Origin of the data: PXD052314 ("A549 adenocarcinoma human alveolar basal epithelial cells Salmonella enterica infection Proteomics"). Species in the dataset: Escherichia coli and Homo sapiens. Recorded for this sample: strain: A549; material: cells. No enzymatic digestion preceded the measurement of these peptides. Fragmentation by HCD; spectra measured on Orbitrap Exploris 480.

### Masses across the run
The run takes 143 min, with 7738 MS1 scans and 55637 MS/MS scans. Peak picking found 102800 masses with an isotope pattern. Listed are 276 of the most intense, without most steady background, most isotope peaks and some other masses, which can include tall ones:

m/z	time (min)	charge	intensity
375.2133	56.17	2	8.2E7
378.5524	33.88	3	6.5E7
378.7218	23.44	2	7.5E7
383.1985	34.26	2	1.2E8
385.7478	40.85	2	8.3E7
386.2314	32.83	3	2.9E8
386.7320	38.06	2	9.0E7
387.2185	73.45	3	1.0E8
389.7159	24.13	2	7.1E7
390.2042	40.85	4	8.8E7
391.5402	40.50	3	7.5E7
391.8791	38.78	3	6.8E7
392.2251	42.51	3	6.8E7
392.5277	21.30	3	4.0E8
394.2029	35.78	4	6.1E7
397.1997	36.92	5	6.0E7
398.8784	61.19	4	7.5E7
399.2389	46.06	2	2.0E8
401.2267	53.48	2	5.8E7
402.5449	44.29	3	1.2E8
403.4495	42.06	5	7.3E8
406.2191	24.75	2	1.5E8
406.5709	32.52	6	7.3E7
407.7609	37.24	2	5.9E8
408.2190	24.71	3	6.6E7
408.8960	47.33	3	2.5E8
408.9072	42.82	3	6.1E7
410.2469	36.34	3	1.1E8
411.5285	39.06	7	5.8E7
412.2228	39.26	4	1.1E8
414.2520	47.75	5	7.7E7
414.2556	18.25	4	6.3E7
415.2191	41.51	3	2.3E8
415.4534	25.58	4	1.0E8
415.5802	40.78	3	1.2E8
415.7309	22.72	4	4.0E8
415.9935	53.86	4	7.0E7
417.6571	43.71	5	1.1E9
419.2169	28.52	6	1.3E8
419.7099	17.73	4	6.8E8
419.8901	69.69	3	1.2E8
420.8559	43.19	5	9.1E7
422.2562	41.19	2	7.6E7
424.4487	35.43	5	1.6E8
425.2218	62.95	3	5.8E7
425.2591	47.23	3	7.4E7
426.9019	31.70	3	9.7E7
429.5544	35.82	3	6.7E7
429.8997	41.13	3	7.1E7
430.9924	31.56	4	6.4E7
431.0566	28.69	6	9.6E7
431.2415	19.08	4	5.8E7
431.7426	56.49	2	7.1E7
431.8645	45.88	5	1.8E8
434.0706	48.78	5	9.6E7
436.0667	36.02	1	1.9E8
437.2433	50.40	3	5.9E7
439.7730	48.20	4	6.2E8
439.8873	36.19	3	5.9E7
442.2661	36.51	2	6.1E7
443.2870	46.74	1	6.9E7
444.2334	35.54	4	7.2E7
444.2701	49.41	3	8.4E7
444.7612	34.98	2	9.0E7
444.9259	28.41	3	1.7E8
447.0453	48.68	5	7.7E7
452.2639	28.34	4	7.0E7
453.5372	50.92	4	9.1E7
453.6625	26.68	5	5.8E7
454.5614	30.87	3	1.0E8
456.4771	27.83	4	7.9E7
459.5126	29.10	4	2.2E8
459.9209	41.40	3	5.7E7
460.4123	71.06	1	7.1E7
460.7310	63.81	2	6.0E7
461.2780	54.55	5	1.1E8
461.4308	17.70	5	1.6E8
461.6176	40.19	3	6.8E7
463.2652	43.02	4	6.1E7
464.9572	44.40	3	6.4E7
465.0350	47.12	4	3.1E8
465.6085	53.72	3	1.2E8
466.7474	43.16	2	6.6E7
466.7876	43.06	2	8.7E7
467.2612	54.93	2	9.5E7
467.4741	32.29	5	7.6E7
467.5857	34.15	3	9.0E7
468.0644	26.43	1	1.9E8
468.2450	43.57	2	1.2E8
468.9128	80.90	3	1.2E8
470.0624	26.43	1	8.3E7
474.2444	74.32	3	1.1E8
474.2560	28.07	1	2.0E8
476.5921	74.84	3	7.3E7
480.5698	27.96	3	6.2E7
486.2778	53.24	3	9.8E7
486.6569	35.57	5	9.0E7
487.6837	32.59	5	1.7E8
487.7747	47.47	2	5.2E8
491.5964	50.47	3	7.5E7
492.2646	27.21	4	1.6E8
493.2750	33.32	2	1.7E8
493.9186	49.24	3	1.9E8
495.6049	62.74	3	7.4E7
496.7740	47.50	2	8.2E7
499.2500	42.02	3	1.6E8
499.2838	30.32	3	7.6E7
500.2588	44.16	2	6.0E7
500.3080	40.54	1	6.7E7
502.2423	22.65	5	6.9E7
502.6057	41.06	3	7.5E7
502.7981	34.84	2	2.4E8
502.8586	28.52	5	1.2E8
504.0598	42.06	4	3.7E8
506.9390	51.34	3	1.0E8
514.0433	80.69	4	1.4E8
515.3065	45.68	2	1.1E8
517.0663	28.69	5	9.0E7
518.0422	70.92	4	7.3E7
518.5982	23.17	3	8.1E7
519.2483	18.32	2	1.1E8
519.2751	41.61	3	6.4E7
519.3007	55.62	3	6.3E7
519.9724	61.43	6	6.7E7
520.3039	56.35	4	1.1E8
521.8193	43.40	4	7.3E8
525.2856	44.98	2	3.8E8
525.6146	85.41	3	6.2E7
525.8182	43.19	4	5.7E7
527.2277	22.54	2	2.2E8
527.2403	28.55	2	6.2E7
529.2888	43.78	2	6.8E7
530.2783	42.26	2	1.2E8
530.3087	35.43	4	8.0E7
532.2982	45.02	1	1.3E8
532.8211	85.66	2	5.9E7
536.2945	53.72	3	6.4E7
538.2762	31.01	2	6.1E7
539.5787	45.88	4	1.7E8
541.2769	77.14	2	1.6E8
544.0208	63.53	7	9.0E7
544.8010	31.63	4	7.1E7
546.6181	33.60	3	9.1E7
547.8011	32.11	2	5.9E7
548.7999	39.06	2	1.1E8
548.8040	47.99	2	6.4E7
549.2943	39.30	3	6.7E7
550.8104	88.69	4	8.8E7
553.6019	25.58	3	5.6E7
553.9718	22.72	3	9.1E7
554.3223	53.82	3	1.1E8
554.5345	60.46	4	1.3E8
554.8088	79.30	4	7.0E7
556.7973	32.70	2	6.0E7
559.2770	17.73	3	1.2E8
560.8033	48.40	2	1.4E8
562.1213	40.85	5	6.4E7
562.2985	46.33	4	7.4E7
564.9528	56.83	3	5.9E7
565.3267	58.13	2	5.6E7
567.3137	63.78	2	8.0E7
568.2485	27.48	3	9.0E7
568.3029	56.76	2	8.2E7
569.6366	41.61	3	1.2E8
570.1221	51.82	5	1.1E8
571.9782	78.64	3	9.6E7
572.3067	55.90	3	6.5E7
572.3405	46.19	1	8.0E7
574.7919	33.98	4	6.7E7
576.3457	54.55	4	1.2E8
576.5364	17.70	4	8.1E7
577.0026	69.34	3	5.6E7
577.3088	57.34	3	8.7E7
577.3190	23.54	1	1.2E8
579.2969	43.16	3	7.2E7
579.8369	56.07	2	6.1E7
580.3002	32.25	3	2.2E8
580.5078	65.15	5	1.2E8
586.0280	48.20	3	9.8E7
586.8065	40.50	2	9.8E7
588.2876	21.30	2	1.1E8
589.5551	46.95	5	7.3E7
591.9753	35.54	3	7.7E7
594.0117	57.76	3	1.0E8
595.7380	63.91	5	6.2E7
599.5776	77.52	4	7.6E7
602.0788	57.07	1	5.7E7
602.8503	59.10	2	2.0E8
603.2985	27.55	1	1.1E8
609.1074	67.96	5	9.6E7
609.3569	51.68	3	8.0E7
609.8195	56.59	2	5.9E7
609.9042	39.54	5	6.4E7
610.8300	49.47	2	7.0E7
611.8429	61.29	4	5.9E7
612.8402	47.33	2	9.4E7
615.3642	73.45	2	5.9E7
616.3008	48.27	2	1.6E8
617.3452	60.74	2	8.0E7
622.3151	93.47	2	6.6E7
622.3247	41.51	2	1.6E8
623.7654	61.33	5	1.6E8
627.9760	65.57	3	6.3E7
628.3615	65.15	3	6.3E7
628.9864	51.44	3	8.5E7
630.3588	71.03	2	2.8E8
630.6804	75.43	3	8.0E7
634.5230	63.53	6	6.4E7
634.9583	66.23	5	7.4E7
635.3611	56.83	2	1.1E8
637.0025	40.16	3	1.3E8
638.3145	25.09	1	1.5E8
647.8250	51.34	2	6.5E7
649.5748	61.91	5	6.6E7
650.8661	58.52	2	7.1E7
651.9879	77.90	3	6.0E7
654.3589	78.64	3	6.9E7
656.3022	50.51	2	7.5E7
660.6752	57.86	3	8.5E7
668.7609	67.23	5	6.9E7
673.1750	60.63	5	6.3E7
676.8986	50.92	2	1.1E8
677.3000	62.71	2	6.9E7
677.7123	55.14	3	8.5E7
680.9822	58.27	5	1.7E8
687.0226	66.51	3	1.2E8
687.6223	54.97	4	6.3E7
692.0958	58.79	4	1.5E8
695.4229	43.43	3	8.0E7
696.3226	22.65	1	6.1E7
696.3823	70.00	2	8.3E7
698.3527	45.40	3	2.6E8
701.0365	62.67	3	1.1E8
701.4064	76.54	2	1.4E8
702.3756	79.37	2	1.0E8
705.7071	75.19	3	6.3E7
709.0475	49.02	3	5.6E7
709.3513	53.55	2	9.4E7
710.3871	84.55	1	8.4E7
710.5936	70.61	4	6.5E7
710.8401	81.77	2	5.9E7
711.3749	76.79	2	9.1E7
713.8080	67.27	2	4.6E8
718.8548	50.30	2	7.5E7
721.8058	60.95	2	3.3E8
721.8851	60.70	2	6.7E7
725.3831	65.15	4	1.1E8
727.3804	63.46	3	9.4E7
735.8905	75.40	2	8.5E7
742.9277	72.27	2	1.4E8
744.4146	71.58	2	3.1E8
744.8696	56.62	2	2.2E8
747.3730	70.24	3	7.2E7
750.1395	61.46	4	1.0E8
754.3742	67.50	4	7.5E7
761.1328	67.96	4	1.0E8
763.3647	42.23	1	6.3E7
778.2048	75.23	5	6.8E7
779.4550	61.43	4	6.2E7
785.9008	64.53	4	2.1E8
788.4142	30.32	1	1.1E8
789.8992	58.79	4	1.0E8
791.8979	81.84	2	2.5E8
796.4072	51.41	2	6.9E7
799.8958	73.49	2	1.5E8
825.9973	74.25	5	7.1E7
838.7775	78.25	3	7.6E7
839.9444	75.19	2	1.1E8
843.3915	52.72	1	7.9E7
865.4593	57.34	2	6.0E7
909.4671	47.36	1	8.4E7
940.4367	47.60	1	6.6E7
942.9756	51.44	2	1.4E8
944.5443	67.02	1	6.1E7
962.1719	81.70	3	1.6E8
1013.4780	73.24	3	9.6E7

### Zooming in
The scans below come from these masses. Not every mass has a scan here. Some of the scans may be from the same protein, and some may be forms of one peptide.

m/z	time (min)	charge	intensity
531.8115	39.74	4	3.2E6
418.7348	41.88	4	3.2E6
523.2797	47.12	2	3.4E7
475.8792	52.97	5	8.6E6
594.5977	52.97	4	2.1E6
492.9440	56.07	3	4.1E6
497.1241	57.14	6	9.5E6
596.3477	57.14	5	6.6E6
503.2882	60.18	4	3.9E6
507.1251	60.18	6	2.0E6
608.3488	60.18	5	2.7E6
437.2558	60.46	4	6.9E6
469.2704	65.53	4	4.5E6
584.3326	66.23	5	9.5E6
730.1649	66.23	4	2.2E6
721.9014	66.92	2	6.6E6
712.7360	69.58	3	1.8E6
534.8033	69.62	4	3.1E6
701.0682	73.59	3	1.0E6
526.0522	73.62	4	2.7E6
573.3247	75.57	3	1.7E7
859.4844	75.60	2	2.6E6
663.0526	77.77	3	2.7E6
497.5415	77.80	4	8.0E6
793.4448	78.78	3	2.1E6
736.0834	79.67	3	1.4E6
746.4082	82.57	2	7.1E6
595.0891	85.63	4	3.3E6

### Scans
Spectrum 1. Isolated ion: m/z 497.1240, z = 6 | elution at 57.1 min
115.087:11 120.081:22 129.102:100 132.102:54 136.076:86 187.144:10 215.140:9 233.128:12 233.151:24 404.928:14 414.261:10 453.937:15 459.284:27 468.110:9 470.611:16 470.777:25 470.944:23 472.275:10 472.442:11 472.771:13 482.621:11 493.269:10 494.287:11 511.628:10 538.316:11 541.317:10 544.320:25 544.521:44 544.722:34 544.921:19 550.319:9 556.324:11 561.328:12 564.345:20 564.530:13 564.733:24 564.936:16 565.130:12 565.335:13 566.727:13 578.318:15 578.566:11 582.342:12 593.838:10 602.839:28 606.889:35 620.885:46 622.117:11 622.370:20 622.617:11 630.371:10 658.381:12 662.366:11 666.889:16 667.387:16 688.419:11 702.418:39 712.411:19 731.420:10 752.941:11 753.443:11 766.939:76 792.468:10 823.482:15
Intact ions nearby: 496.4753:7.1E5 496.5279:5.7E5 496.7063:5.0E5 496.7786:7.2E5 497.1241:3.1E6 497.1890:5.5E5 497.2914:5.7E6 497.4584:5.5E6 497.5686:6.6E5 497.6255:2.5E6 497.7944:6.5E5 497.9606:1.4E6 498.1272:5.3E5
Identified fragments: y1 (132.102), y2 (233.151), y4 (493.269), y9(2+) (538.316), y10(2+) (602.839), y11(2+) (666.889), y12(3+) (482.621), b9(2+) (564.345), b10(2+) (620.885), b10(3+) (414.261), b11(2+) (702.418), b12(2+) (766.939), b12(3+) (511.628), b13(2+) (823.482), y2-H2O (215.140), y10-H2O(2+) (593.838), y11-NH3(2+) (658.381), p-NH3(6+) (494.287), F immonium (120.081), Y immonium (136.076), y11(2+) isotope (667.387)
Ranked matches:
1) AQRLKFRLNLYELKEGRQIKPYTL (0.90)

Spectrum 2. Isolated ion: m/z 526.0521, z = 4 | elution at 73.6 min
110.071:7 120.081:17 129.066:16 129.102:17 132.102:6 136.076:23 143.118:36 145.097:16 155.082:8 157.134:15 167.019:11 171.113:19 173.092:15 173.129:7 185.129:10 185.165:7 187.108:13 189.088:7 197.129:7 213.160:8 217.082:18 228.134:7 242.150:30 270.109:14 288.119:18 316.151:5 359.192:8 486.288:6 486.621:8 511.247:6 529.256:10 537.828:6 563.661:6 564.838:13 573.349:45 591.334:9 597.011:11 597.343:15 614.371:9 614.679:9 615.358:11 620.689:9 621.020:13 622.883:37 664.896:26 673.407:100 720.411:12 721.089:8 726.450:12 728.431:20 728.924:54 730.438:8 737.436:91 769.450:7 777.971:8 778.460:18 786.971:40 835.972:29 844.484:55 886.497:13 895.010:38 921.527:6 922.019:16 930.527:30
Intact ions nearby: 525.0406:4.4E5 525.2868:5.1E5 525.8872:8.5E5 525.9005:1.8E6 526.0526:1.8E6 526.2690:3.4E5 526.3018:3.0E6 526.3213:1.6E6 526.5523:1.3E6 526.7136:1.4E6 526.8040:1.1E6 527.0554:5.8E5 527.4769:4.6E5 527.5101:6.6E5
Identified fragments: y8(2+) (537.828), y9(2+) (573.349), y10(2+) (622.883), y11(2+) (673.407), y12(2+) (737.436), y13(2+) (786.971), y14(2+) (844.484), y15(2+) (895.010), y15(3+) (597.011), y16(2+) (930.527), y16(3+) (620.689), b2 (129.066), b3 (242.150), y2-H2O (228.134), y9-NH3(2+) (564.838), y10-NH3(2+) (614.371), y11-NH3(2+) (664.896), y12-H2O(2+) (728.431), y12-NH3(2+) (728.924), y13-H2O(2+) (777.971), y13-NH3(2+) (778.460), y14-NH3(2+) (835.972), y15-NH3(2+) (886.497), y16-H2O(2+) (921.527), y16-NH3(2+) (922.019), b6-H2O (511.247), internal GL-CO (143.118), internal AT-CO (145.097), internal AT-H2O (155.082), internal LA-CO (157.134), internal GL (171.113), internal AT (173.092), internal LA (185.129), internal TD-CO (189.088), internal TD (217.082), internal ATD-H2O (270.109), internal ATD (288.119), internal TDV (316.151), F immonium (120.081), y15(3+) isotope (597.343), y16(3+) isotope (621.020)
Ranked matches:
1) AGLATDVQTVAQRLKFRLN (0.99)

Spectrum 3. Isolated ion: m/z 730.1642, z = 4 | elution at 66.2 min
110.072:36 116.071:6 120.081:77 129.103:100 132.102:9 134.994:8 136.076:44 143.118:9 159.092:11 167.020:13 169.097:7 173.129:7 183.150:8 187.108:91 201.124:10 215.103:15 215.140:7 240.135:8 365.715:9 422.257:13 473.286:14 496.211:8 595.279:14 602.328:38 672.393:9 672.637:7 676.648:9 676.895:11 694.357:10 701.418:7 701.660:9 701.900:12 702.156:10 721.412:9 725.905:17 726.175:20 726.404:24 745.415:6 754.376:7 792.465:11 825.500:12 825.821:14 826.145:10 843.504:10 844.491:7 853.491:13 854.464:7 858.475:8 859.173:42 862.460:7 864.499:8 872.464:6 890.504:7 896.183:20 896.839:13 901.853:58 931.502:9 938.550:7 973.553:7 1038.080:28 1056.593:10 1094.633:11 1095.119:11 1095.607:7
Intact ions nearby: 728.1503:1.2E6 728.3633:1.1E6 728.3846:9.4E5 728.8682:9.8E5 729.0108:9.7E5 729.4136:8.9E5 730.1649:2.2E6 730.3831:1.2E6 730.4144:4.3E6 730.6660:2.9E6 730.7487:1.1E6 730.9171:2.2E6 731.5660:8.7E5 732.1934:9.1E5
Identified fragments: y1 (132.102), y4 (473.286), y5 (602.328), y6(2+) (365.715), y7 (843.504), y7(2+) (422.257), y19(3+) (792.465), y21(3+) (859.173), y22(3+) (901.853), y22(4+) (676.648), b2 (215.103), b16(2+) (973.553), b17(2+) (1038.080), b18(2+) (1094.633), y7-H2O (825.500), a2 (187.108), p-NH3(4+) (725.905), internal TV-CO (173.129), internal TV (201.124), F immonium (120.081), Y immonium (136.076), y22(4+) isotope (676.895)
Ranked matches:
1) DVQTVAQRLKFRLNLYELKEGRQI (0.90)

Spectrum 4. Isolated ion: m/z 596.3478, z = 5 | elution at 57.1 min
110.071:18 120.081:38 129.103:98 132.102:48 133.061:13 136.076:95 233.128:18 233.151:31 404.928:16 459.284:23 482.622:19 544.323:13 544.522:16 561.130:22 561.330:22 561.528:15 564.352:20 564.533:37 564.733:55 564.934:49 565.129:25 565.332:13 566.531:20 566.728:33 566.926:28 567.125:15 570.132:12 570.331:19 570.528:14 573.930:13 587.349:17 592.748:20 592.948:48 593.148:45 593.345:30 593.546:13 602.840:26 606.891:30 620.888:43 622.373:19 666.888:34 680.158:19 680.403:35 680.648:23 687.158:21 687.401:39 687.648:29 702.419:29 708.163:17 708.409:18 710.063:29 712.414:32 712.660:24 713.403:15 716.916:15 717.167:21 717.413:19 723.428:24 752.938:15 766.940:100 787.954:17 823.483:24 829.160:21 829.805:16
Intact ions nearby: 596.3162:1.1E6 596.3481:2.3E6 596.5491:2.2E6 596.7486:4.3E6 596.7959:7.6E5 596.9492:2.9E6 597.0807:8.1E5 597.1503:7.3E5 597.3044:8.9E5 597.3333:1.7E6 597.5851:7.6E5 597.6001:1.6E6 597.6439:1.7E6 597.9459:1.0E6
The same neutral mass as scan 1, at another charge and at about the same time. Recurring here: that scan's b11(2+), b12(2+), b13(2+), y1, y2, y10(2+), y11(2+) and y12(3+).
Identified fragments: y1 (132.102), y2 (233.151), y10(2+) (602.840), y11(2+) (666.888), y12(2+) (723.428), y12(3+) (482.622), y13(2+) (787.954), b10(2+) (620.888), b11(2+) (702.419), b12(2+) (766.940), b13(2+) (823.483), b20(3+) (829.160), p-H2O(5+) (592.748), p-NH3(5+) (592.948), F immonium (120.081), Y immonium (136.076), p-NH3(5+) isotope (593.148), p-NH3(5+) 2nd isotope (593.345), p-NH3(5+) 3rd isotope (593.546)
Ranked matches:
1) AQRLKFRLNLYELKEGRQIKPYTL (0.90)

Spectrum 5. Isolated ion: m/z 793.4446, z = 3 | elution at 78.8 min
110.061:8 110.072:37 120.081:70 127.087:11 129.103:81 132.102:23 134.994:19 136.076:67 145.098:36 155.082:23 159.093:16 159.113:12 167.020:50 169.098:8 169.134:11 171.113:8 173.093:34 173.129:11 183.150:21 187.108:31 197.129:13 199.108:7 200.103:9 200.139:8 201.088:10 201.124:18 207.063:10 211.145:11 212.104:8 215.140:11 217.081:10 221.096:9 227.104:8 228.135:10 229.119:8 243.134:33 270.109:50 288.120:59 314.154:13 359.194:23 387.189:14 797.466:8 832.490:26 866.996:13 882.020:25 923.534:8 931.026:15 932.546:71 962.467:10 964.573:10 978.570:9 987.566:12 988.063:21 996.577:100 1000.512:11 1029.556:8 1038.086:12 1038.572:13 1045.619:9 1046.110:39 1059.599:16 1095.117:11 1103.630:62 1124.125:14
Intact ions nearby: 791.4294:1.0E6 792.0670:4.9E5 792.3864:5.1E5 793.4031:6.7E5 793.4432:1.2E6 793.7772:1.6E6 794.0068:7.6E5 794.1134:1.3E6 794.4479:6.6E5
Identified fragments: y1 (132.102), y13(2+) (832.490), y14(2+) (882.020), y15(2+) (932.546), y16(2+) (996.577), y17(2+) (1046.110), y18(2+) (1103.630), b2 (173.093), b3 (288.120), b4 (387.189), b18(2+) (1059.599), b19(2+) (1124.125), y2-H2O (243.134), y15-H2O(2+) (923.534), y16-H2O(2+) (987.566), y16-NH3(2+) (988.063), y18-NH3(2+) (1095.117), b2-H2O (155.082), b3-H2O (270.109), a2 (145.098), a4 (359.194), internal VA (171.113), internal TV-CO (173.129), internal AQ (200.103), internal VQ-CO (200.139), internal TV (201.124), internal TD (217.081), internal VQ (228.135), F immonium (120.081), Y immonium (136.076)
Ranked matches:
1) ATDVQTVAQRLKFRLNLYEL (0.90)

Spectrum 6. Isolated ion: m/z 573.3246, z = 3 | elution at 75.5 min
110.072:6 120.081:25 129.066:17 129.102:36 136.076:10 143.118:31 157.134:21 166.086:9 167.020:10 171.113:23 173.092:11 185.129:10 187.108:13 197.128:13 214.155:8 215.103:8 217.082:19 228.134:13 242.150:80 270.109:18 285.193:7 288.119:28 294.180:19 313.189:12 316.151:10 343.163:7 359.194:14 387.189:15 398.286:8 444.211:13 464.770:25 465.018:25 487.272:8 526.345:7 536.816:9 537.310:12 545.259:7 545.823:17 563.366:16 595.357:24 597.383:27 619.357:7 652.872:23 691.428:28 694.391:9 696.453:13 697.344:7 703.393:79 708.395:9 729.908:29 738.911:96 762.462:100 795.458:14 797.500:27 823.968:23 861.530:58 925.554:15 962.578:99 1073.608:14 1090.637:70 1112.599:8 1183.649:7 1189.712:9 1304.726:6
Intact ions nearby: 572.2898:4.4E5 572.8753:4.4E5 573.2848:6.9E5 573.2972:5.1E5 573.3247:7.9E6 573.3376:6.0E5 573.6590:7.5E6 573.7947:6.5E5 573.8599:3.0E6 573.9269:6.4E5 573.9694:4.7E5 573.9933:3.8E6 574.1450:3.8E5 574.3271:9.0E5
Compared with scan 2, this peptide measures about 383.23 Da lighter. Shared peaks include that scan's b2 and b3. Shifted by that mass, divided by the ion's charge: that scan's y12(2+) to 545.823 (y9(2+) here), y13(2+) to 595.357 (y10(2+) here), y14(2+) to 652.872 (y11(2+) here), y15(2+) to 703.393 (y12(2+) here), y16(2+) to 738.911 (y13(2+) here).
Identified fragments: y1 (166.086), y2 (294.180), y4 (563.366), y5 (691.428), y6 (762.462), y7 (861.530), y8 (962.578), y9 (1090.637), y9(2+) (545.823), y10 (1189.712), y10(2+) (595.357), y11 (1304.726), y11(2+) (652.872), y12(2+) (703.393), y13(2+) (738.911), y14(2+) (795.458), y15(2+) (823.968), b2 (129.066), b3 (242.150), b4 (313.189), y9-NH3 (1073.608), y9-H2O(2+) (536.816), y9-NH3(2+) (537.310), y12-H2O(2+) (694.391), y13-H2O(2+) (729.908), a3 (214.155), a4 (285.193), internal GL-CO (143.118), internal LA-CO (157.134), internal GL (171.113), internal AT (173.092), internal LA (185.129), internal DV-CO (187.108), internal DV (215.103), internal TD (217.082), internal VQ (228.134), internal ATD-H2O (270.109), internal ATD (288.119), internal TDV (316.151), internal DVQ (343.163), internal ATDV (387.189), internal RLK (398.286), internal TDVQ (444.211), internal QRLK (526.345), F immonium (120.081)
Ranked matches:
1) AGLATDVQTVAQRLKF (0.99)

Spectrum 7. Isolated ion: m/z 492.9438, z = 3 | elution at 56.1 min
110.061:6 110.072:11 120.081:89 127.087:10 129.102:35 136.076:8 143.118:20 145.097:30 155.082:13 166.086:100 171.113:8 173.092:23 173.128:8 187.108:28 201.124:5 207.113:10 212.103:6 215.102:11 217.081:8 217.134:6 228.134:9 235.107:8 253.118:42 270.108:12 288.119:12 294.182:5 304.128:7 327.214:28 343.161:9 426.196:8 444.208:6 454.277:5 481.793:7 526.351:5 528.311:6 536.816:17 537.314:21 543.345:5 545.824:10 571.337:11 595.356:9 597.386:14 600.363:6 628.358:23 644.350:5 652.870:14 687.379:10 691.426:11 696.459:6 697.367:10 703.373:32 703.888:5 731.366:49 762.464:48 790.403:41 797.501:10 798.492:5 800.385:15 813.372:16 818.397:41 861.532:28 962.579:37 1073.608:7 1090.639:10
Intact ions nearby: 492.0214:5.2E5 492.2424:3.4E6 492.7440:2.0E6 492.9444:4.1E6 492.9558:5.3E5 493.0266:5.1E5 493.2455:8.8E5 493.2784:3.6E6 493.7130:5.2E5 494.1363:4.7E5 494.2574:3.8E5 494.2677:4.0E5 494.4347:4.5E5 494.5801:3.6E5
Against scan 6, the neutral mass is about 241.14 Da lighter. Recurring here: scan 6's y5, y6, y7, y8, y9, y9(2+), y10(2+) and y11(2+).
Identified fragments: y1 (166.086), y2 (294.182), y5 (691.426), y6 (762.464), y7 (861.532), y8 (962.579), y8(2+) (481.793), y9 (1090.639), y9(2+) (545.824), y10(2+) (595.356), y11(2+) (652.870), b2 (173.092), b3 (288.119), y9-NH3 (1073.608), y9-H2O(2+) (536.816), y9-NH3(2+) (537.314), b2-H2O (155.082), b3-H2O (270.108), a2 (145.097), internal TV-CO (173.128), internal DV-CO (187.108), internal TV (201.124), internal DV (215.102), internal TD (217.081), internal VQ (228.134), internal DVQ (343.161), internal TDVQ (444.208), internal QRLK (526.351), F immonium (120.081)
Ranked matches:
1) ATDVQTVAQRLKF (0.99)
Apparently also in the isolation window: AVRPFGCSF [z=2] - b2 (171.113), y2 (253.118), b3 (327.214), b5 (571.337), b6 (628.358), b7 (731.366), y7 (813.372), b8 (818.397)

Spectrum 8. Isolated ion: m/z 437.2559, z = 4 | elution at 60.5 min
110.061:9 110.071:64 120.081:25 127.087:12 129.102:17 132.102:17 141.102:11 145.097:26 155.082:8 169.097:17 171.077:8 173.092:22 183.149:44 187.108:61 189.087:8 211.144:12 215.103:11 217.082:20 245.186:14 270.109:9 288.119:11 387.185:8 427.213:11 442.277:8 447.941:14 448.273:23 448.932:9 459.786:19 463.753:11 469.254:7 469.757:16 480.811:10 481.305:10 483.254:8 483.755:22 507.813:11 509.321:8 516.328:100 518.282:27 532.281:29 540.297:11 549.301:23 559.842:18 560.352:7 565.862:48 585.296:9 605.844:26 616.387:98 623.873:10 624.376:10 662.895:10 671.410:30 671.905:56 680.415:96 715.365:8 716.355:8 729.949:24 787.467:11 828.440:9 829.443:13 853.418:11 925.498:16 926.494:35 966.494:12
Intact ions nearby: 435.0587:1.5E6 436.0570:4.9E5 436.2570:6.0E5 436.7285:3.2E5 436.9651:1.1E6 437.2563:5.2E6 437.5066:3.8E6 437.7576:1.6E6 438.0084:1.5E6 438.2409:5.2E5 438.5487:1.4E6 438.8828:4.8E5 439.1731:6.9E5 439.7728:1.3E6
Compared with scan 7, the neutral mass is about 269.18 Da heavier. Recurring here: scan 7's b2 and b3. Shifted by that mass, divided by the ion's charge: scan 7's y8(2+) to 616.387 (y10(2+) here), y9(2+) to 680.415 (y11(2+) here), y10(2+) to 729.949 (y12(2+) here), y11(2+) to 787.467 (y13(2+) here).
Identified fragments: y1 (132.102), y7(2+) (480.811), y8(2+) (516.328), y9(2+) (565.862), y10(2+) (616.387), y11(2+) (680.415), y12(2+) (729.949), y13(2+) (787.467), b2 (173.092), b3 (288.119), b4 (387.185), b7 (715.365), y8-NH3(2+) (507.813), y11-H2O(2+) (671.410), y11-NH3(2+) (671.905), b2-H2O (155.082), b3-H2O (270.109), a2 (145.097), internal DV-CO (187.108), internal TD-CO (189.087), internal DV (215.103), internal TD (217.082), F immonium (120.081)
Ranked matches:
1) ATDVQTVAQRLKFRL (0.99)

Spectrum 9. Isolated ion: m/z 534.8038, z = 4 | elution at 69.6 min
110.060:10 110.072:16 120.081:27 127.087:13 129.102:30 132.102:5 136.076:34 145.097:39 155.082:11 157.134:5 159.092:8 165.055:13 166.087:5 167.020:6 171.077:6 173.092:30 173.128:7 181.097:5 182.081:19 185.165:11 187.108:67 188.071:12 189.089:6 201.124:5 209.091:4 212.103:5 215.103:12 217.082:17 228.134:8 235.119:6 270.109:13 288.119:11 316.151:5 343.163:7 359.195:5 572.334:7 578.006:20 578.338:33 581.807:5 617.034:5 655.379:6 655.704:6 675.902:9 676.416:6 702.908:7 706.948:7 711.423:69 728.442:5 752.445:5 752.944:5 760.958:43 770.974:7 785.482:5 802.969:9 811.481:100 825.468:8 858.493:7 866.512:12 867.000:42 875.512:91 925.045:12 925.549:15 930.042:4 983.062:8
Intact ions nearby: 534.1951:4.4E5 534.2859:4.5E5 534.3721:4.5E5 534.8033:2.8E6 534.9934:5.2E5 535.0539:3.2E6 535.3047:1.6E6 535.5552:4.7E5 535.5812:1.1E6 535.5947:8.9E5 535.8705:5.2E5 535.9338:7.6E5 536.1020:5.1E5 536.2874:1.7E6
Against scan 5, the neutral mass is about 242.13 Da lighter. Recurring here: scan 5's b2 and b3. Shifted by that mass, divided by the ion's charge: scan 5's y13(2+) to 711.423 (y11(2+) here), y14(2+) to 760.958 (y12(2+) here), y15(2+) to 811.481 (y13(2+) here), y16(2+) to 875.512 (y14(2+) here), y17(2+) to 925.045 (y15(2+) here).
Identified fragments: y1 (182.081), y6 (825.468), y10(2+) (675.902), y11(2+) (711.423), y12(2+) (760.958), y13(2+) (811.481), y14(2+) (875.512), y15(2+) (925.045), y15(3+) (617.034), y16(3+) (655.379), b2 (173.092), b3 (288.119), y11-NH3(2+) (702.908), y12-NH3(2+) (752.445), y13-NH3(2+) (802.969), y14-H2O(2+) (866.512), y14-NH3(2+) (867.000), b2-H2O (155.082), b3-H2O (270.109), a2 (145.097), internal TV-CO (173.128), internal DV-CO (187.108), internal TD-CO (189.089), internal TV (201.124), internal DV (215.103), internal TD (217.082), internal VQ (228.134), internal TDV (316.151), internal DVQ (343.163), F immonium (120.081), Y immonium (136.076), y12-NH3(2+) isotope (752.944), y15(2+) isotope (925.549)
Ranked matches:
1) ATDVQTVAQRLKFRLNLY (0.99)

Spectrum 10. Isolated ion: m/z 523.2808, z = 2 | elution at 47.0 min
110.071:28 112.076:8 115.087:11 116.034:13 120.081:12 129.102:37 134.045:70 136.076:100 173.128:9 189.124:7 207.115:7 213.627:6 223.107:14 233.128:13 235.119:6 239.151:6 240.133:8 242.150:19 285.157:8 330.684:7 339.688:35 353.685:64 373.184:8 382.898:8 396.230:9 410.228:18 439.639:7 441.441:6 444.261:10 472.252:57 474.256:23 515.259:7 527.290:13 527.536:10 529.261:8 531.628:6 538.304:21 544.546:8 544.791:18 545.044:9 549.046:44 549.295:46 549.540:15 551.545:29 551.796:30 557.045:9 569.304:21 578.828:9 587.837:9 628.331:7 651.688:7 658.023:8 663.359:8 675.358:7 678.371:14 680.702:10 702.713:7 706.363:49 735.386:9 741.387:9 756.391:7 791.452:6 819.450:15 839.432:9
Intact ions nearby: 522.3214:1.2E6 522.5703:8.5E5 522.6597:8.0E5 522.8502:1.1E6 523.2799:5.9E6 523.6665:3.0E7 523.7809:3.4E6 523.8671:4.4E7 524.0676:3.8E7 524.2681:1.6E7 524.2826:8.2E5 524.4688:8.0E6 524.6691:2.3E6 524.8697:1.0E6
Identified fragments: y2 (189.124), b3 (242.150), b6 (529.261), b7 (628.331), b8 (756.391), b5-H2O (396.230), b9-H2O (839.432)
Ranked matches:
1) AGLATDVQTVA (0.80)
Apparently also in the isolation window: ERSVPHLQKVFDRYKSYSPYD [z=5] - y1 (134.045), b3 (373.184), b4 (472.252), b5 (569.304), b6 (706.363), b7 (819.450)

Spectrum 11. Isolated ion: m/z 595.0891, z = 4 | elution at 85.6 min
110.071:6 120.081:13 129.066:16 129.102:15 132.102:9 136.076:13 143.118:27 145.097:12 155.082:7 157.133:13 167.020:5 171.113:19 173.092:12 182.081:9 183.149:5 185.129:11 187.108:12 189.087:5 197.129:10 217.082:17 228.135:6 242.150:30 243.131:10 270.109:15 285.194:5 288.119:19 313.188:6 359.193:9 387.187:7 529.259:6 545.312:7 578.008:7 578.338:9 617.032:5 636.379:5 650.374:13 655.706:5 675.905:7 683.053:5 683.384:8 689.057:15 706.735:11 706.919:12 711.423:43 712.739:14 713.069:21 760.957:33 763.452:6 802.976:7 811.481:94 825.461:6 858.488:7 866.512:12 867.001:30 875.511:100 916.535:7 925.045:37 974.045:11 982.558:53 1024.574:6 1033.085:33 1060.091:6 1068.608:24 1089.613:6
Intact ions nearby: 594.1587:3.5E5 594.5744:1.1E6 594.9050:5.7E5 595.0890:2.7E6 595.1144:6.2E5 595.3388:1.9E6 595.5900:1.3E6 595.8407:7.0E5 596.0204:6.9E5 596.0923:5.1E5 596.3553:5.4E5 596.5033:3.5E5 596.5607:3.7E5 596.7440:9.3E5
Compared with scan 9, this peptide measures about 241.14 Da heavier. Recurring here: scan 9's y6, y10(2+), y11(2+), y12(2+), y13(2+), y14(2+), y15(2+) and y15(3+). Shifted by that mass: scan 9's b3 to 529.259 (b6 here).
Identified fragments: y1 (182.081), y6 (825.461), y10(2+) (675.905), y11(2+) (711.423), y12(2+) (760.957), y13(2+) (811.481), y14(2+) (875.511), y15(2+) (925.045), y15(3+) (617.032), y16(2+) (982.558), y17(2+) (1033.085), y17(3+) (689.057), y18(2+) (1068.608), y18(3+) (712.739), b2 (129.066), b3 (242.150), b4 (313.188), b6 (529.259), y13-NH3(2+) (802.976), y14-H2O(2+) (866.512), y14-NH3(2+) (867.001), y15-NH3(2+) (916.535), y16-NH3(2+) (974.045), y17-NH3(2+) (1024.574), y18-NH3(2+) (1060.091), a4 (285.194), internal GL-CO (143.118), internal AT-CO (145.097), internal AT-H2O (155.082), internal LA-CO (157.133), internal GL (171.113), internal AT (173.092), internal LA (185.129), internal TD-CO (189.087), internal TD (217.082), internal VQ (228.135), internal ATD-H2O (270.109), internal ATD (288.119), internal ATDV (387.187), F immonium (120.081), Y immonium (136.076), y18(3+) isotope (713.069)
Ranked matches:
1) AGLATDVQTVAQRLKFRLNLY (0.99)

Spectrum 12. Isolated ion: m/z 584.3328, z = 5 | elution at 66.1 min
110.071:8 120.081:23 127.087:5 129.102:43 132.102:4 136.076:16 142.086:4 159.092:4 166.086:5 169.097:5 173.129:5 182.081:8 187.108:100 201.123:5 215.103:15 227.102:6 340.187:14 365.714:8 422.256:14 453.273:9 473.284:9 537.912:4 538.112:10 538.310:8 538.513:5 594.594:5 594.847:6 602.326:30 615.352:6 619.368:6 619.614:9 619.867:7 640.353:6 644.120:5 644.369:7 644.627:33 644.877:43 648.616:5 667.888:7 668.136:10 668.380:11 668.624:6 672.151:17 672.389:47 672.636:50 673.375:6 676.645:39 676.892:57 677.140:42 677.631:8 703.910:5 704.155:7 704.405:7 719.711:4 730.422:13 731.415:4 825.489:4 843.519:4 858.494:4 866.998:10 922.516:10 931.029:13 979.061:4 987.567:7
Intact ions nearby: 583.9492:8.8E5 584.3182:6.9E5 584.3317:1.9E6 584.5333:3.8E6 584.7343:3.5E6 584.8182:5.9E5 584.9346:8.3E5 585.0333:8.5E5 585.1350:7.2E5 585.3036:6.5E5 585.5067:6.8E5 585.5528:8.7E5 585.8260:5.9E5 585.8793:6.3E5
Same neutral mass as scan 3, in a different charge state and at about the same time. The peaks in common include that scan's b2, y1, y4, y5, y6(2+) and y7(2+).
Identified fragments: y1 (132.102), y4 (473.284), y5 (602.326), y6 (730.422), y6(2+) (365.714), y7(2+) (422.256), y20(3+) (825.489), b2 (215.103), a2 (187.108), F immonium (120.081), Y immonium (136.076)
Ranked matches:
1) DVQTVAQRLKFRLNLYELKEGRQI (0.90)

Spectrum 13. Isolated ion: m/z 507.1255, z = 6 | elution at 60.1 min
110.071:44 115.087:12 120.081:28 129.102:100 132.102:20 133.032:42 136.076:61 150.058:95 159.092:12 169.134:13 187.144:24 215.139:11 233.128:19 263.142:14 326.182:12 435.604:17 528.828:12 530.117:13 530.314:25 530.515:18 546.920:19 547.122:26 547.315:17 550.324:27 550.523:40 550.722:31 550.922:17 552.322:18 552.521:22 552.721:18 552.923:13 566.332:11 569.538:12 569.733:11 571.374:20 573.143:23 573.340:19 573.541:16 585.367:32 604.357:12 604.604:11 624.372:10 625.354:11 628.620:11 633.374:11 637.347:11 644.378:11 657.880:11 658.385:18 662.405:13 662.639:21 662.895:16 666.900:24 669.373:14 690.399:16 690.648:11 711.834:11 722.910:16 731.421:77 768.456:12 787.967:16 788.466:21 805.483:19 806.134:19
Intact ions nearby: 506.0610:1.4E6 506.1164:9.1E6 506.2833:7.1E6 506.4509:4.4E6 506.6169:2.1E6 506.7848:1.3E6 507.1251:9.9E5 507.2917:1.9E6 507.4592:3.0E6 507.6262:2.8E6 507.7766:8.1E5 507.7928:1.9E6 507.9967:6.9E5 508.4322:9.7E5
Identified fragments: y1 (150.058), y2 (263.142), b8(2+) (528.828), b9(2+) (585.367), b10(2+) (666.900), b11(2+) (731.421), b12(2+) (787.967), b19(3+) (805.483), b10-NH3(2+) (658.385), b11-NH3(2+) (722.910), F immonium (120.081), Y immonium (136.076), b12(2+) isotope (788.466)
Ranked matches:
1) QRLKFRLNLYELKEGRQIKPYTLM (0.90)

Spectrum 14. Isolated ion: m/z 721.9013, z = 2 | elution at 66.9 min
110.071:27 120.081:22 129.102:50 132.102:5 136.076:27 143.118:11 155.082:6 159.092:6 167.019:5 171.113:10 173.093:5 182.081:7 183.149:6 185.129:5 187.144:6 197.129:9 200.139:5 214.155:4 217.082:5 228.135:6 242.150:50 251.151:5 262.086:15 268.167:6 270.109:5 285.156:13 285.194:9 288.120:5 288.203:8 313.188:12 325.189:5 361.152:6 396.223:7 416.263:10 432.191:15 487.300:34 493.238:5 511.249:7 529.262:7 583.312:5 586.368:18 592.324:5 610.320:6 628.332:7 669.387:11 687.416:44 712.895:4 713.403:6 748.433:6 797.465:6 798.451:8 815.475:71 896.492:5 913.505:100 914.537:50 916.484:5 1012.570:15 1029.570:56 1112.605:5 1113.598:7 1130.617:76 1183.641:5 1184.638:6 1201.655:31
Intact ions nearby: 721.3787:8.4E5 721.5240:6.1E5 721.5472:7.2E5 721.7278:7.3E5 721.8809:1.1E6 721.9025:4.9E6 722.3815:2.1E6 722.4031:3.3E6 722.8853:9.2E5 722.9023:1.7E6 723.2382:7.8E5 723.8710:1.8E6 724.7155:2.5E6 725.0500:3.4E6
Against scan 6, this peptide measures about 275.16 Da lighter. Recurring here: that scan's b3 and b4. Shifted by that mass: that scan's y4 to 288.203 (y2 here), y5 to 416.263 (y3 here), y6 to 487.300 (y4 here), y7 to 586.368 (y5 here), y8 to 687.416 (y6 here).
Identified fragments: y1 (132.102), y2 (288.203), y3 (416.263), y4 (487.300), y5 (586.368), y6 (687.416), y7 (815.475), y8 (914.537), y9 (1029.570), y10 (1130.617), y11 (1201.655), b3 (242.150), b4 (313.188), b6 (529.262), b7 (628.332), y7-H2O (797.465), y7-NH3 (798.451), y10-H2O (1112.605), y10-NH3 (1113.598), y11-H2O (1183.641), y11-NH3 (1184.638), y11-H2O(2+) (592.324), b5-H2O (396.223), b6-H2O (511.249), b7-H2O (610.320), a3 (214.155), a4 (285.194), p-H2O(2+) (712.895), internal AT-H2O (155.082), internal AT (173.093), internal LA (185.129), internal VQ-CO (200.139), internal TD (217.082), internal VQ (228.135), internal ATD-H2O (270.109), internal ATD (288.120), p-H2O(2+) isotope (713.403)
Ranked matches:
1) AGLATDVQTVAQRL (0.99)
Apparently also in the isolation window: AVNM[Oxidation]VPFPRLHF [z=2] - b2 (171.113), b3 (285.156), b4 (432.191), y5 (669.387), y7 (913.505), y8 (1012.570)

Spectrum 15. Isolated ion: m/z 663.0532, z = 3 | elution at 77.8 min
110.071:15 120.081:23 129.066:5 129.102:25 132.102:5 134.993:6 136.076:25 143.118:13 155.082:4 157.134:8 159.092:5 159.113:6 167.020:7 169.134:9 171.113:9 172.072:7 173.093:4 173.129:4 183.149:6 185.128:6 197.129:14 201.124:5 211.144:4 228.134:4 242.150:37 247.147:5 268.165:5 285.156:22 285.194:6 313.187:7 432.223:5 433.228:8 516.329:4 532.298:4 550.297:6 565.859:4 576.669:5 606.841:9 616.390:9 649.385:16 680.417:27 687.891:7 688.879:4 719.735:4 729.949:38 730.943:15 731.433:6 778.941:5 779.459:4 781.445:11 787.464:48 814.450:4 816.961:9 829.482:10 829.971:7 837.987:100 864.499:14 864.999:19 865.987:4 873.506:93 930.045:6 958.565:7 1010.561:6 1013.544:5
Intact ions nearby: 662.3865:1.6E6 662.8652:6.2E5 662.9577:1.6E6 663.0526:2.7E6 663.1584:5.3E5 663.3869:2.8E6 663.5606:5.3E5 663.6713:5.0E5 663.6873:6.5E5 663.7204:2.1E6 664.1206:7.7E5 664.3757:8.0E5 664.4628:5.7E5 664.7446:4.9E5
Relative to scan 2, this peptide measures about 114.04 Da lighter. Recurring here: scan 2's b2 and b3. Moved by the same mass, divided by the ion's charge: that scan's y9(2+) to 516.329 (y8(2+) here), y10(2+) to 565.859 (y9(2+) here), y11(2+) to 616.390 (y10(2+) here), y12(2+) to 680.417 (y11(2+) here), y13(2+) to 729.949 (y12(2+) here).
Identified fragments: y1 (132.102), y8(2+) (516.329), y9(2+) (565.859), y10(2+) (616.390), y11(2+) (680.417), y12(2+) (729.949), y13(2+) (787.464), y14(2+) (837.987), y15(2+) (873.506), y16(2+) (930.045), y17(2+) (958.565), b2 (129.066), b3 (242.150), b4 (313.187), y14-NH3(2+) (829.482), y15-H2O(2+) (864.499), y15-NH3(2+) (864.999), a4 (285.194), internal GL-CO (143.118), internal AT-H2O (155.082), internal LA-CO (157.134), internal GL (171.113), internal AT (173.093), internal TV-CO (173.129), internal LA (185.128), internal TV (201.124), internal VQ (228.134), F immonium (120.081)
Ranked matches:
1) AGLATDVQTVAQRLKFRL (0.99)

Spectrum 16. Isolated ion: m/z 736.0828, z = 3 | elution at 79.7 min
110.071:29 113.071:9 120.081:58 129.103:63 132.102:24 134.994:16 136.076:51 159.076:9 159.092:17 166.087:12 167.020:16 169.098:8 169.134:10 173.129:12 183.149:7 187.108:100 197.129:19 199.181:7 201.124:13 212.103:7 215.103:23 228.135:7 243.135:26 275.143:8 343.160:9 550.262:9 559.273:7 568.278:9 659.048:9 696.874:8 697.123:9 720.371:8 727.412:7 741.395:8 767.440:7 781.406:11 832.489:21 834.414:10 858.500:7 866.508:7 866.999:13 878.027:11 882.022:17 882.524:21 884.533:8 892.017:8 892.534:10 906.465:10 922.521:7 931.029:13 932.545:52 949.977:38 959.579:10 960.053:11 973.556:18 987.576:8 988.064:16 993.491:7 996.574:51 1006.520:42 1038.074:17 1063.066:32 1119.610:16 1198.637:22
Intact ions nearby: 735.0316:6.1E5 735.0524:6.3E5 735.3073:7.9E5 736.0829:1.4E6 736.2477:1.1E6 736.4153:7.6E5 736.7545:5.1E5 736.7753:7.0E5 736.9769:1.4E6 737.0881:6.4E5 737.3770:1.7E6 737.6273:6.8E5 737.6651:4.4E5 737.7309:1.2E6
Against scan 5, the neutral mass is about 172.09 Da lighter. Recurring here: that scan's y1, y13(2+), y14(2+), y15(2+) and y16(2+). Moved by the same mass, divided by the ion's charge: that scan's b4 to 215.103 (b2 here), b18(2+) to 973.556 (b16(2+) here), b19(2+) to 1038.074 (b17(2+) here).
Identified fragments: y1 (132.102), y13(2+) (832.489), y14(2+) (882.022), y15(2+) (932.545), y16(2+) (996.574), b2 (215.103), b3 (343.160), b15(2+) (892.017), b16(2+) (973.556), b17(2+) (1038.074), y2-H2O (243.135), y16-H2O(2+) (987.576), y16-NH3(2+) (988.064), a2 (187.108), internal TV-CO (173.129), internal TV (201.124), internal VQ (228.135), F immonium (120.081), Y immonium (136.076), y14(2+) isotope (882.524)
Ranked matches:
1) DVQTVAQRLKFRLNLYEL (0.90)

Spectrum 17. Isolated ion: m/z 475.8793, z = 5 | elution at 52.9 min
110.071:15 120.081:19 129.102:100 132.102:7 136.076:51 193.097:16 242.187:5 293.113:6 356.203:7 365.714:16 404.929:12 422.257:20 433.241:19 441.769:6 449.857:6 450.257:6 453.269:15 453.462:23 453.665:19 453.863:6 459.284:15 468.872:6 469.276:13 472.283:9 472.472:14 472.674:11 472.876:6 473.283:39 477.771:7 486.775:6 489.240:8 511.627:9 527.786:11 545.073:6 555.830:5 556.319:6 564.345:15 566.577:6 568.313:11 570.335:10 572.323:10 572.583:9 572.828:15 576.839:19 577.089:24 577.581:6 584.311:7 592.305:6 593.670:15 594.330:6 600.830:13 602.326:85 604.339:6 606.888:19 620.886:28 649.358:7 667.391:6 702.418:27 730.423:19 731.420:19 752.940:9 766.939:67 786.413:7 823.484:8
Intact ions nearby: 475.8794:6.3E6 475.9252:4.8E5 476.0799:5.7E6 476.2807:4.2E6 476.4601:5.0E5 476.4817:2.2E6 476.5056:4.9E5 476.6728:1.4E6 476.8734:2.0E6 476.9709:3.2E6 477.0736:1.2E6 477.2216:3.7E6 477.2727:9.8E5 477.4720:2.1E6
Compared with scan 12, this peptide measures about 542.27 Da lighter. Recurring here: that scan's y1, y4, y5, y6, y6(2+) and y7(2+).
Identified fragments: y1 (132.102), y4 (473.283), y5 (602.326), y6 (730.423), y6(2+) (365.714), y7(2+) (422.257), y8(2+) (486.775), y9(2+) (568.313), y14(3+) (593.670), b3 (356.203), b9(2+) (564.345), b10(2+) (620.886), b11(2+) (702.418), b12(2+) (766.939), b12(3+) (511.627), b13(2+) (823.484), y5-H2O (584.311), y8-H2O(2+) (477.771), b9-NH3(2+) (555.830), p-NH3(5+) (472.472), internal LK (242.187), internal YE (293.113), F immonium (120.081), Y immonium (136.076), p-NH3(5+) isotope (472.674), p-NH3(5+) 2nd isotope (472.876)
Ranked matches:
1) AQRLKFRLNLYELKEGRQI (0.99)

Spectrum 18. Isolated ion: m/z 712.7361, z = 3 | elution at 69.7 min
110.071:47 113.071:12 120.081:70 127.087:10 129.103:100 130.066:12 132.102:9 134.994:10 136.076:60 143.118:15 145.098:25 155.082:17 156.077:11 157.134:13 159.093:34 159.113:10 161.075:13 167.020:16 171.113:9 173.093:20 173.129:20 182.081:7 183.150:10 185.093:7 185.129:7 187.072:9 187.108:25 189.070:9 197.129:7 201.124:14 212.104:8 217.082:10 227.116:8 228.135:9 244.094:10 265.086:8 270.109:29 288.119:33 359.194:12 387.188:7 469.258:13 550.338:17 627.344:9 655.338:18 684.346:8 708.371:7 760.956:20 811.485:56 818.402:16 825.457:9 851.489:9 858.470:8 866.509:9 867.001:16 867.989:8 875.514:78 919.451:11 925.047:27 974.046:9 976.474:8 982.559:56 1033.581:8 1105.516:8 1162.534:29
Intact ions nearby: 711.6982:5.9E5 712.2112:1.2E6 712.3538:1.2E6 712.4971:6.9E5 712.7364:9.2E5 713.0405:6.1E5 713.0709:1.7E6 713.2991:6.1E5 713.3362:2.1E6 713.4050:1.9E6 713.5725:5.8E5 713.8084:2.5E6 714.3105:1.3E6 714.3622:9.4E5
Same neutral mass as scan 9, in a different charge state and at about the same time. Shared peaks include that scan's b2, b3, y1, y6, y12(2+), y13(2+), y14(2+) and y15(2+).
Identified fragments: y1 (182.081), y6 (825.457), y12(2+) (760.956), y13(2+) (811.485), y14(2+) (875.514), y15(2+) (925.047), y16(2+) (982.559), b2 (173.093), b3 (288.119), b4 (387.188), y14-H2O(2+) (866.509), y14-NH3(2+) (867.001), y16-NH3(2+) (974.046), b2-H2O (155.082), b3-H2O (270.109), a2 (145.098), a4 (359.194), internal VA-CO (143.118), internal VA (171.113), internal TV-CO (173.129), internal TV (201.124), internal TD (217.082), internal VQ (228.135), F immonium (120.081), Y immonium (136.076)
Ranked matches:
1) ATDVQTVAQRLKFRLNLY (0.90)

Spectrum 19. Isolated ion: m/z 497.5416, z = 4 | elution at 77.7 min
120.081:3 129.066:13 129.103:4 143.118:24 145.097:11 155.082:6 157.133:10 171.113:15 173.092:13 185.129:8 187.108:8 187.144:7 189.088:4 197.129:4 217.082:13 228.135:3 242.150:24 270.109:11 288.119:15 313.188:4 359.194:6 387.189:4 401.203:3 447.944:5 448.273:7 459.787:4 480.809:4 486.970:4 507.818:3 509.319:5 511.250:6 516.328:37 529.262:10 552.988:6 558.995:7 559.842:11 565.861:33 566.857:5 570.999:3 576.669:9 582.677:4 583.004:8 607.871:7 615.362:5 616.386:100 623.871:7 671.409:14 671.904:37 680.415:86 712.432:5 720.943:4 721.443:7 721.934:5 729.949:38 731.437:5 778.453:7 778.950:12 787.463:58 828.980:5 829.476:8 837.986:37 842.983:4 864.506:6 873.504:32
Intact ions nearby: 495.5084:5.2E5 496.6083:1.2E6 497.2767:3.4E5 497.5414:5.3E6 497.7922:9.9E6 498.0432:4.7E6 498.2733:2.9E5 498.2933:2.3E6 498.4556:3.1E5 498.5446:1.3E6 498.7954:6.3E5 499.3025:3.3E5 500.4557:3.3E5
The same neutral mass as scan 15, in a different charge state and at about the same time. The peaks in common include that scan's y8(2+), y9(2+), y10(2+), y11(2+), y12(2+), y13(2+), y14(2+) and y15(2+).
Identified fragments: y7(2+) (480.809), y8(2+) (516.328), y9(2+) (565.861), y10(2+) (616.386), y11(2+) (680.415), y12(2+) (729.949), y12(3+) (486.970), y13(2+) (787.463), y14(2+) (837.986), y14(3+) (558.995), y15(2+) (873.504), y15(3+) (582.677), b2 (129.066), b3 (242.150), b4 (313.188), b6 (529.262), y8-NH3(2+) (507.818), y10-NH3(2+) (607.871), y11-H2O(2+) (671.409), y11-NH3(2+) (671.904), y12-H2O(2+) (720.943), y12-NH3(2+) (721.443), y13-H2O(2+) (778.453), y13-NH3(2+) (778.950), y14-H2O(2+) (828.980), y14-NH3(2+) (829.476), y15-H2O(2+) (864.506), b6-H2O (511.250), internal GL-CO (143.118), internal AT-CO (145.097), internal AT-H2O (155.082), internal LA-CO (157.133), internal GL (171.113), internal AT (173.092), internal LA (185.129), internal TD-CO (189.088), internal TD (217.082), internal VQ (228.135), internal ATD-H2O (270.109), internal ATD (288.119), internal ATDV (387.189), internal LATD (401.203), F immonium (120.081)
Ranked matches:
1) AGLATDVQTVAQRLKFRL (0.99)

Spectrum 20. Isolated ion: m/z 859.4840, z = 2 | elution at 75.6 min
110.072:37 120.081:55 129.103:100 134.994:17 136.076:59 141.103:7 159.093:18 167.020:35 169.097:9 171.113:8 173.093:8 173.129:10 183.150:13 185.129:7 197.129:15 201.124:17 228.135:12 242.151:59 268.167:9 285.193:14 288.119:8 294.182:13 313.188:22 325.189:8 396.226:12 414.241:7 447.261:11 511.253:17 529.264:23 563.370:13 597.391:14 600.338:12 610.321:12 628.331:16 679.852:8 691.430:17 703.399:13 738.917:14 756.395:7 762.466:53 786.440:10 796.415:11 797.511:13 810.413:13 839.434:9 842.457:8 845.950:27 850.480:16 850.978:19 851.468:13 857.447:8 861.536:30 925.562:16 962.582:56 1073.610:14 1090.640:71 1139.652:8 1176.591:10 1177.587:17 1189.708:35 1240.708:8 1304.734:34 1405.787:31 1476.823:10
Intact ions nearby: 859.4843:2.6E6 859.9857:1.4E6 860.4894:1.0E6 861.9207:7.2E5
The same neutral mass as scan 6, in a different charge state and at about the same time. The peaks in common include scan 6's y6, y7, y8, y9, y10, y11, y12(2+) and y13(2+).
Identified fragments: y2 (294.182), y4 (563.370), y5 (691.430), y6 (762.466), y7 (861.536), y8 (962.582), y9 (1090.640), y10 (1189.708), y11 (1304.734), y12 (1405.787), y12(2+) (703.399), y13 (1476.823), y13(2+) (738.917), b3 (242.151), b4 (313.188), b5 (414.241), b6 (529.264), b7 (628.331), b8 (756.395), b9 (857.447), y9-NH3 (1073.610), b5-H2O (396.226), b6-H2O (511.253), b7-H2O (610.321), b9-H2O (839.434), a4 (285.193), a7 (600.338), p-H2O(2+) (850.480), p-NH3(2+) (850.978), internal GL (171.113), internal AT (173.093), internal TV-CO (173.129), internal LA (185.129), internal TV (201.124), internal VQ (228.135), internal ATD (288.119), F immonium (120.081)
Ranked matches:
1) AGLATDVQTVAQRLKF (0.99)

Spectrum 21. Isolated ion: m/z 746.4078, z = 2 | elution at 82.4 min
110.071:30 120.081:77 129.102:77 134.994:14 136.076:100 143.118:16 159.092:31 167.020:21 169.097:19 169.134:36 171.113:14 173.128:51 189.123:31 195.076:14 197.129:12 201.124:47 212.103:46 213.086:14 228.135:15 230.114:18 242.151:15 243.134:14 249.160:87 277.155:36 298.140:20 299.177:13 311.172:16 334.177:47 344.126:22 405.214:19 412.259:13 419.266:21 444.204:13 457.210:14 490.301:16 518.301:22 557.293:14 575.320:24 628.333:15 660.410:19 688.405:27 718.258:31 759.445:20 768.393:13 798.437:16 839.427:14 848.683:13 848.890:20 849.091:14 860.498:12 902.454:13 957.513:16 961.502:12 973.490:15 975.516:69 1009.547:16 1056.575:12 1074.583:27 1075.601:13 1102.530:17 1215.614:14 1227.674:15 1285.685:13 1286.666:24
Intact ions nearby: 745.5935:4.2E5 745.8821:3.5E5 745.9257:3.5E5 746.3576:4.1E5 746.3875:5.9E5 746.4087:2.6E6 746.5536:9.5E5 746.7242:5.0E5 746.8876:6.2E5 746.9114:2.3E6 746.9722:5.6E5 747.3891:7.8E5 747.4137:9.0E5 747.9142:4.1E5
Identified fragments: y2 (189.123), b2 (277.155), b3 (334.177), b5 (518.301), b6 (575.320), b7 (688.405), b8 (759.445), b9 (860.498), b10 (975.516), b11 (1074.583), y2-H2O (171.113), b10-H2O (957.513), b11-H2O (1056.575), b13-H2O (1285.685), b13-NH3 (1286.666), a2 (249.160), a5 (490.301), a7 (660.410), internal GLA (242.151), Y immonium (136.076)
Ranked matches:
1) YIGLAGLATDVQTVA (0.99)

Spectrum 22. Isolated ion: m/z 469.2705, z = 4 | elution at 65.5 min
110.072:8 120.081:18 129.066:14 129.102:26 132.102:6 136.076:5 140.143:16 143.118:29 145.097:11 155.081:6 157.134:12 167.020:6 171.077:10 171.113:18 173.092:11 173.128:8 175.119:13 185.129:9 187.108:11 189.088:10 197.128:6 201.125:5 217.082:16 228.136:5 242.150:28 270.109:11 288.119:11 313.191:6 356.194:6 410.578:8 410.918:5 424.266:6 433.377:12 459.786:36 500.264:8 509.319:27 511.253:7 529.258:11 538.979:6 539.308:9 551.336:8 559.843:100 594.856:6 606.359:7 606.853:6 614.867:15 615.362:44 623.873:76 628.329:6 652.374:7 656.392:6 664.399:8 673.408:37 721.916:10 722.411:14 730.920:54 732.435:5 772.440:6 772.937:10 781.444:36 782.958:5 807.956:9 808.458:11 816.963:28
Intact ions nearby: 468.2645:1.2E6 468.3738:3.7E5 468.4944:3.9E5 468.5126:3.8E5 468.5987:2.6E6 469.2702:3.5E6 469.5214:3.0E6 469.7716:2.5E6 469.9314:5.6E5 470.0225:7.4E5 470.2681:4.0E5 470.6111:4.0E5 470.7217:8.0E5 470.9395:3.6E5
Relative to scan 19, this peptide measures about 113.08 Da lighter. Shared peaks include that scan's b2, b3 and b6. Shifted by that mass, divided by the ion's charge: scan 19's y7(2+) to 424.266 (y6(2+) here), y8(2+) to 459.786 (y7(2+) here), y9(2+) to 509.319 (y8(2+) here), y10(2+) to 559.843 (y9(2+) here), y11(2+) to 623.873 (y10(2+) here).
Identified fragments: y1 (175.119), y6(2+) (424.266), y7(2+) (459.786), y8(2+) (509.319), y9(2+) (559.843), y10(2+) (623.873), y11(2+) (673.408), y12(2+) (730.920), y13(2+) (781.444), y14(2+) (816.963), b2 (129.066), b3 (242.150), b6 (529.258), b7 (628.329), y10-H2O(2+) (614.867), y10-NH3(2+) (615.362), y11-H2O(2+) (664.399), y12-H2O(2+) (721.916), y12-NH3(2+) (722.411), y13-H2O(2+) (772.440), y13-NH3(2+) (772.937), y14-H2O(2+) (807.956), b6-H2O (511.253), internal GL-CO (143.118), internal AT-CO (145.097), internal AT-H2O (155.081), internal LA-CO (157.134), internal GL (171.113), internal AT (173.092), internal TV-CO (173.128), internal LA (185.129), internal TD-CO (189.088), internal TV (201.125), internal TD (217.082), internal VQ (228.136), internal ATD-H2O (270.109), internal ATD (288.119), F immonium (120.081), y14-H2O(2+) isotope (808.458)
Ranked matches:
1) AGLATDVQTVAQRLKFR (0.99)

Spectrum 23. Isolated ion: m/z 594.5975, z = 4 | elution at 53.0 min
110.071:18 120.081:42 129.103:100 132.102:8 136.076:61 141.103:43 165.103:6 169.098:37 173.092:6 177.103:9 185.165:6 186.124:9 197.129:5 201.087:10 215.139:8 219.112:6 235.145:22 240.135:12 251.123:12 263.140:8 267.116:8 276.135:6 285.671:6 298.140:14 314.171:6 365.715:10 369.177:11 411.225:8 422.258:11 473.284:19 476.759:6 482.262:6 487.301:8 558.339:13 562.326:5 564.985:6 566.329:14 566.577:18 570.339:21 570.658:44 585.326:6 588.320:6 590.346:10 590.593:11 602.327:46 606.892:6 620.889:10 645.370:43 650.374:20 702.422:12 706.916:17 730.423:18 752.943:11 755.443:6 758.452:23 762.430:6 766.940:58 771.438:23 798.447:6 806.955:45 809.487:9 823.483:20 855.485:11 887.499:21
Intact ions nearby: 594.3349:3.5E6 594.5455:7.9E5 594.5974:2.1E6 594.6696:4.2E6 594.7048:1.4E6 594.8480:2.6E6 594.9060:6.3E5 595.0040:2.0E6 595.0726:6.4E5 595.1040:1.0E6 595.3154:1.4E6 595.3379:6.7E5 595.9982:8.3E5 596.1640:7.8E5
The same neutral mass as scan 17, at another charge and at about the same time. Shared peaks include that scan's b12(2+), b13(2+), y1, y4, y5, y6, y6(2+) and y7(2+).
Identified fragments: y1 (132.102), y4 (473.284), y5 (602.327), y6 (730.423), y6(2+) (365.715), y7(2+) (422.258), b10(2+) (620.889), b11(2+) (702.422), b12(2+) (766.940), b13(2+) (823.483), p-NH3(4+) (590.346), F immonium (120.081), Y immonium (136.076), p-NH3(4+) isotope (590.593)
Ranked matches:
1) AQRLKFRLNLYELKEGRQI (0.90)
Apparently also in the isolation window: APAEILNGKEISAQIRA [z=3] - b2 (169.098), b3 (240.135), b4 (369.177), b5 (482.262), y4 (487.301), y5 (558.339), y6 (645.370), y7 (758.452), y8 (887.499)

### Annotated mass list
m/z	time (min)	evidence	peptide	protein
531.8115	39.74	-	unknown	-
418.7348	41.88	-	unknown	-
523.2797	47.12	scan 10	AGLATDVQTVA (uncertain)	PSMB3, if the peptide is right
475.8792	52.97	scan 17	AQRLKFRLNLYELKEGRQI	PSMB3
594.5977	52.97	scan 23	AQRLKFRLNLYELKEGRQI	PSMB3
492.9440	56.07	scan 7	ATDVQTVAQRLKF	PSMB3
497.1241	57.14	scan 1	AQRLKFRLNLYELKEGRQIKPYTL	PSMB3
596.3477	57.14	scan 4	AQRLKFRLNLYELKEGRQIKPYTL	PSMB3
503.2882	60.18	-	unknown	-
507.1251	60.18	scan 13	QRLKFRLNLYELKEGRQIKPYTLM	PSMB3
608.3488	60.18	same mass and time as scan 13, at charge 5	QRLKFRLNLYELKEGRQIKPYTLM	PSMB3
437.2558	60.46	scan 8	ATDVQTVAQRLKFRL	PSMB3
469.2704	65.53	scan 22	AGLATDVQTVAQRLKFR	PSMB3
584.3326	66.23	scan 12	DVQTVAQRLKFRLNLYELKEGRQI	PSMB3
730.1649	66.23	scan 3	DVQTVAQRLKFRLNLYELKEGRQI	PSMB3
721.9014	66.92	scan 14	AGLATDVQTVAQRL	PSMB3
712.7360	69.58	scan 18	ATDVQTVAQRLKFRLNLY	PSMB3
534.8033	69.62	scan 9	ATDVQTVAQRLKFRLNLY	PSMB3
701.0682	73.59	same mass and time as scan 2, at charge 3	AGLATDVQTVAQRLKFRLN	PSMB3
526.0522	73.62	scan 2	AGLATDVQTVAQRLKFRLN	PSMB3
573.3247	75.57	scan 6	AGLATDVQTVAQRLKF	PSMB3
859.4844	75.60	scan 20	AGLATDVQTVAQRLKF	PSMB3
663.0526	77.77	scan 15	AGLATDVQTVAQRLKFRL	PSMB3
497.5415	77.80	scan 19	AGLATDVQTVAQRLKFRL	PSMB3
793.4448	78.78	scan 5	ATDVQTVAQRLKFRLNLYEL	PSMB3
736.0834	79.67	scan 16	DVQTVAQRLKFRLNLYEL	PSMB3
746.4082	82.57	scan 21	YIGLAGLATDVQTVA	PSMB3
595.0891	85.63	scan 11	AGLATDVQTVAQRLKFRLNLY	PSMB3

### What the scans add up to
- Scans 1, 2, 3, 4, 5, 6, 7, 8, 9, 11, 12, 13, 14, 15, 16, 17, 18, 19, 20, 21, 22 and 23: 16 peptides of Proteasome subunit beta type-3 (PSMB3, P49720). These scans cover residues 50-88 of its 205 residues. Scan 10 may belong here too.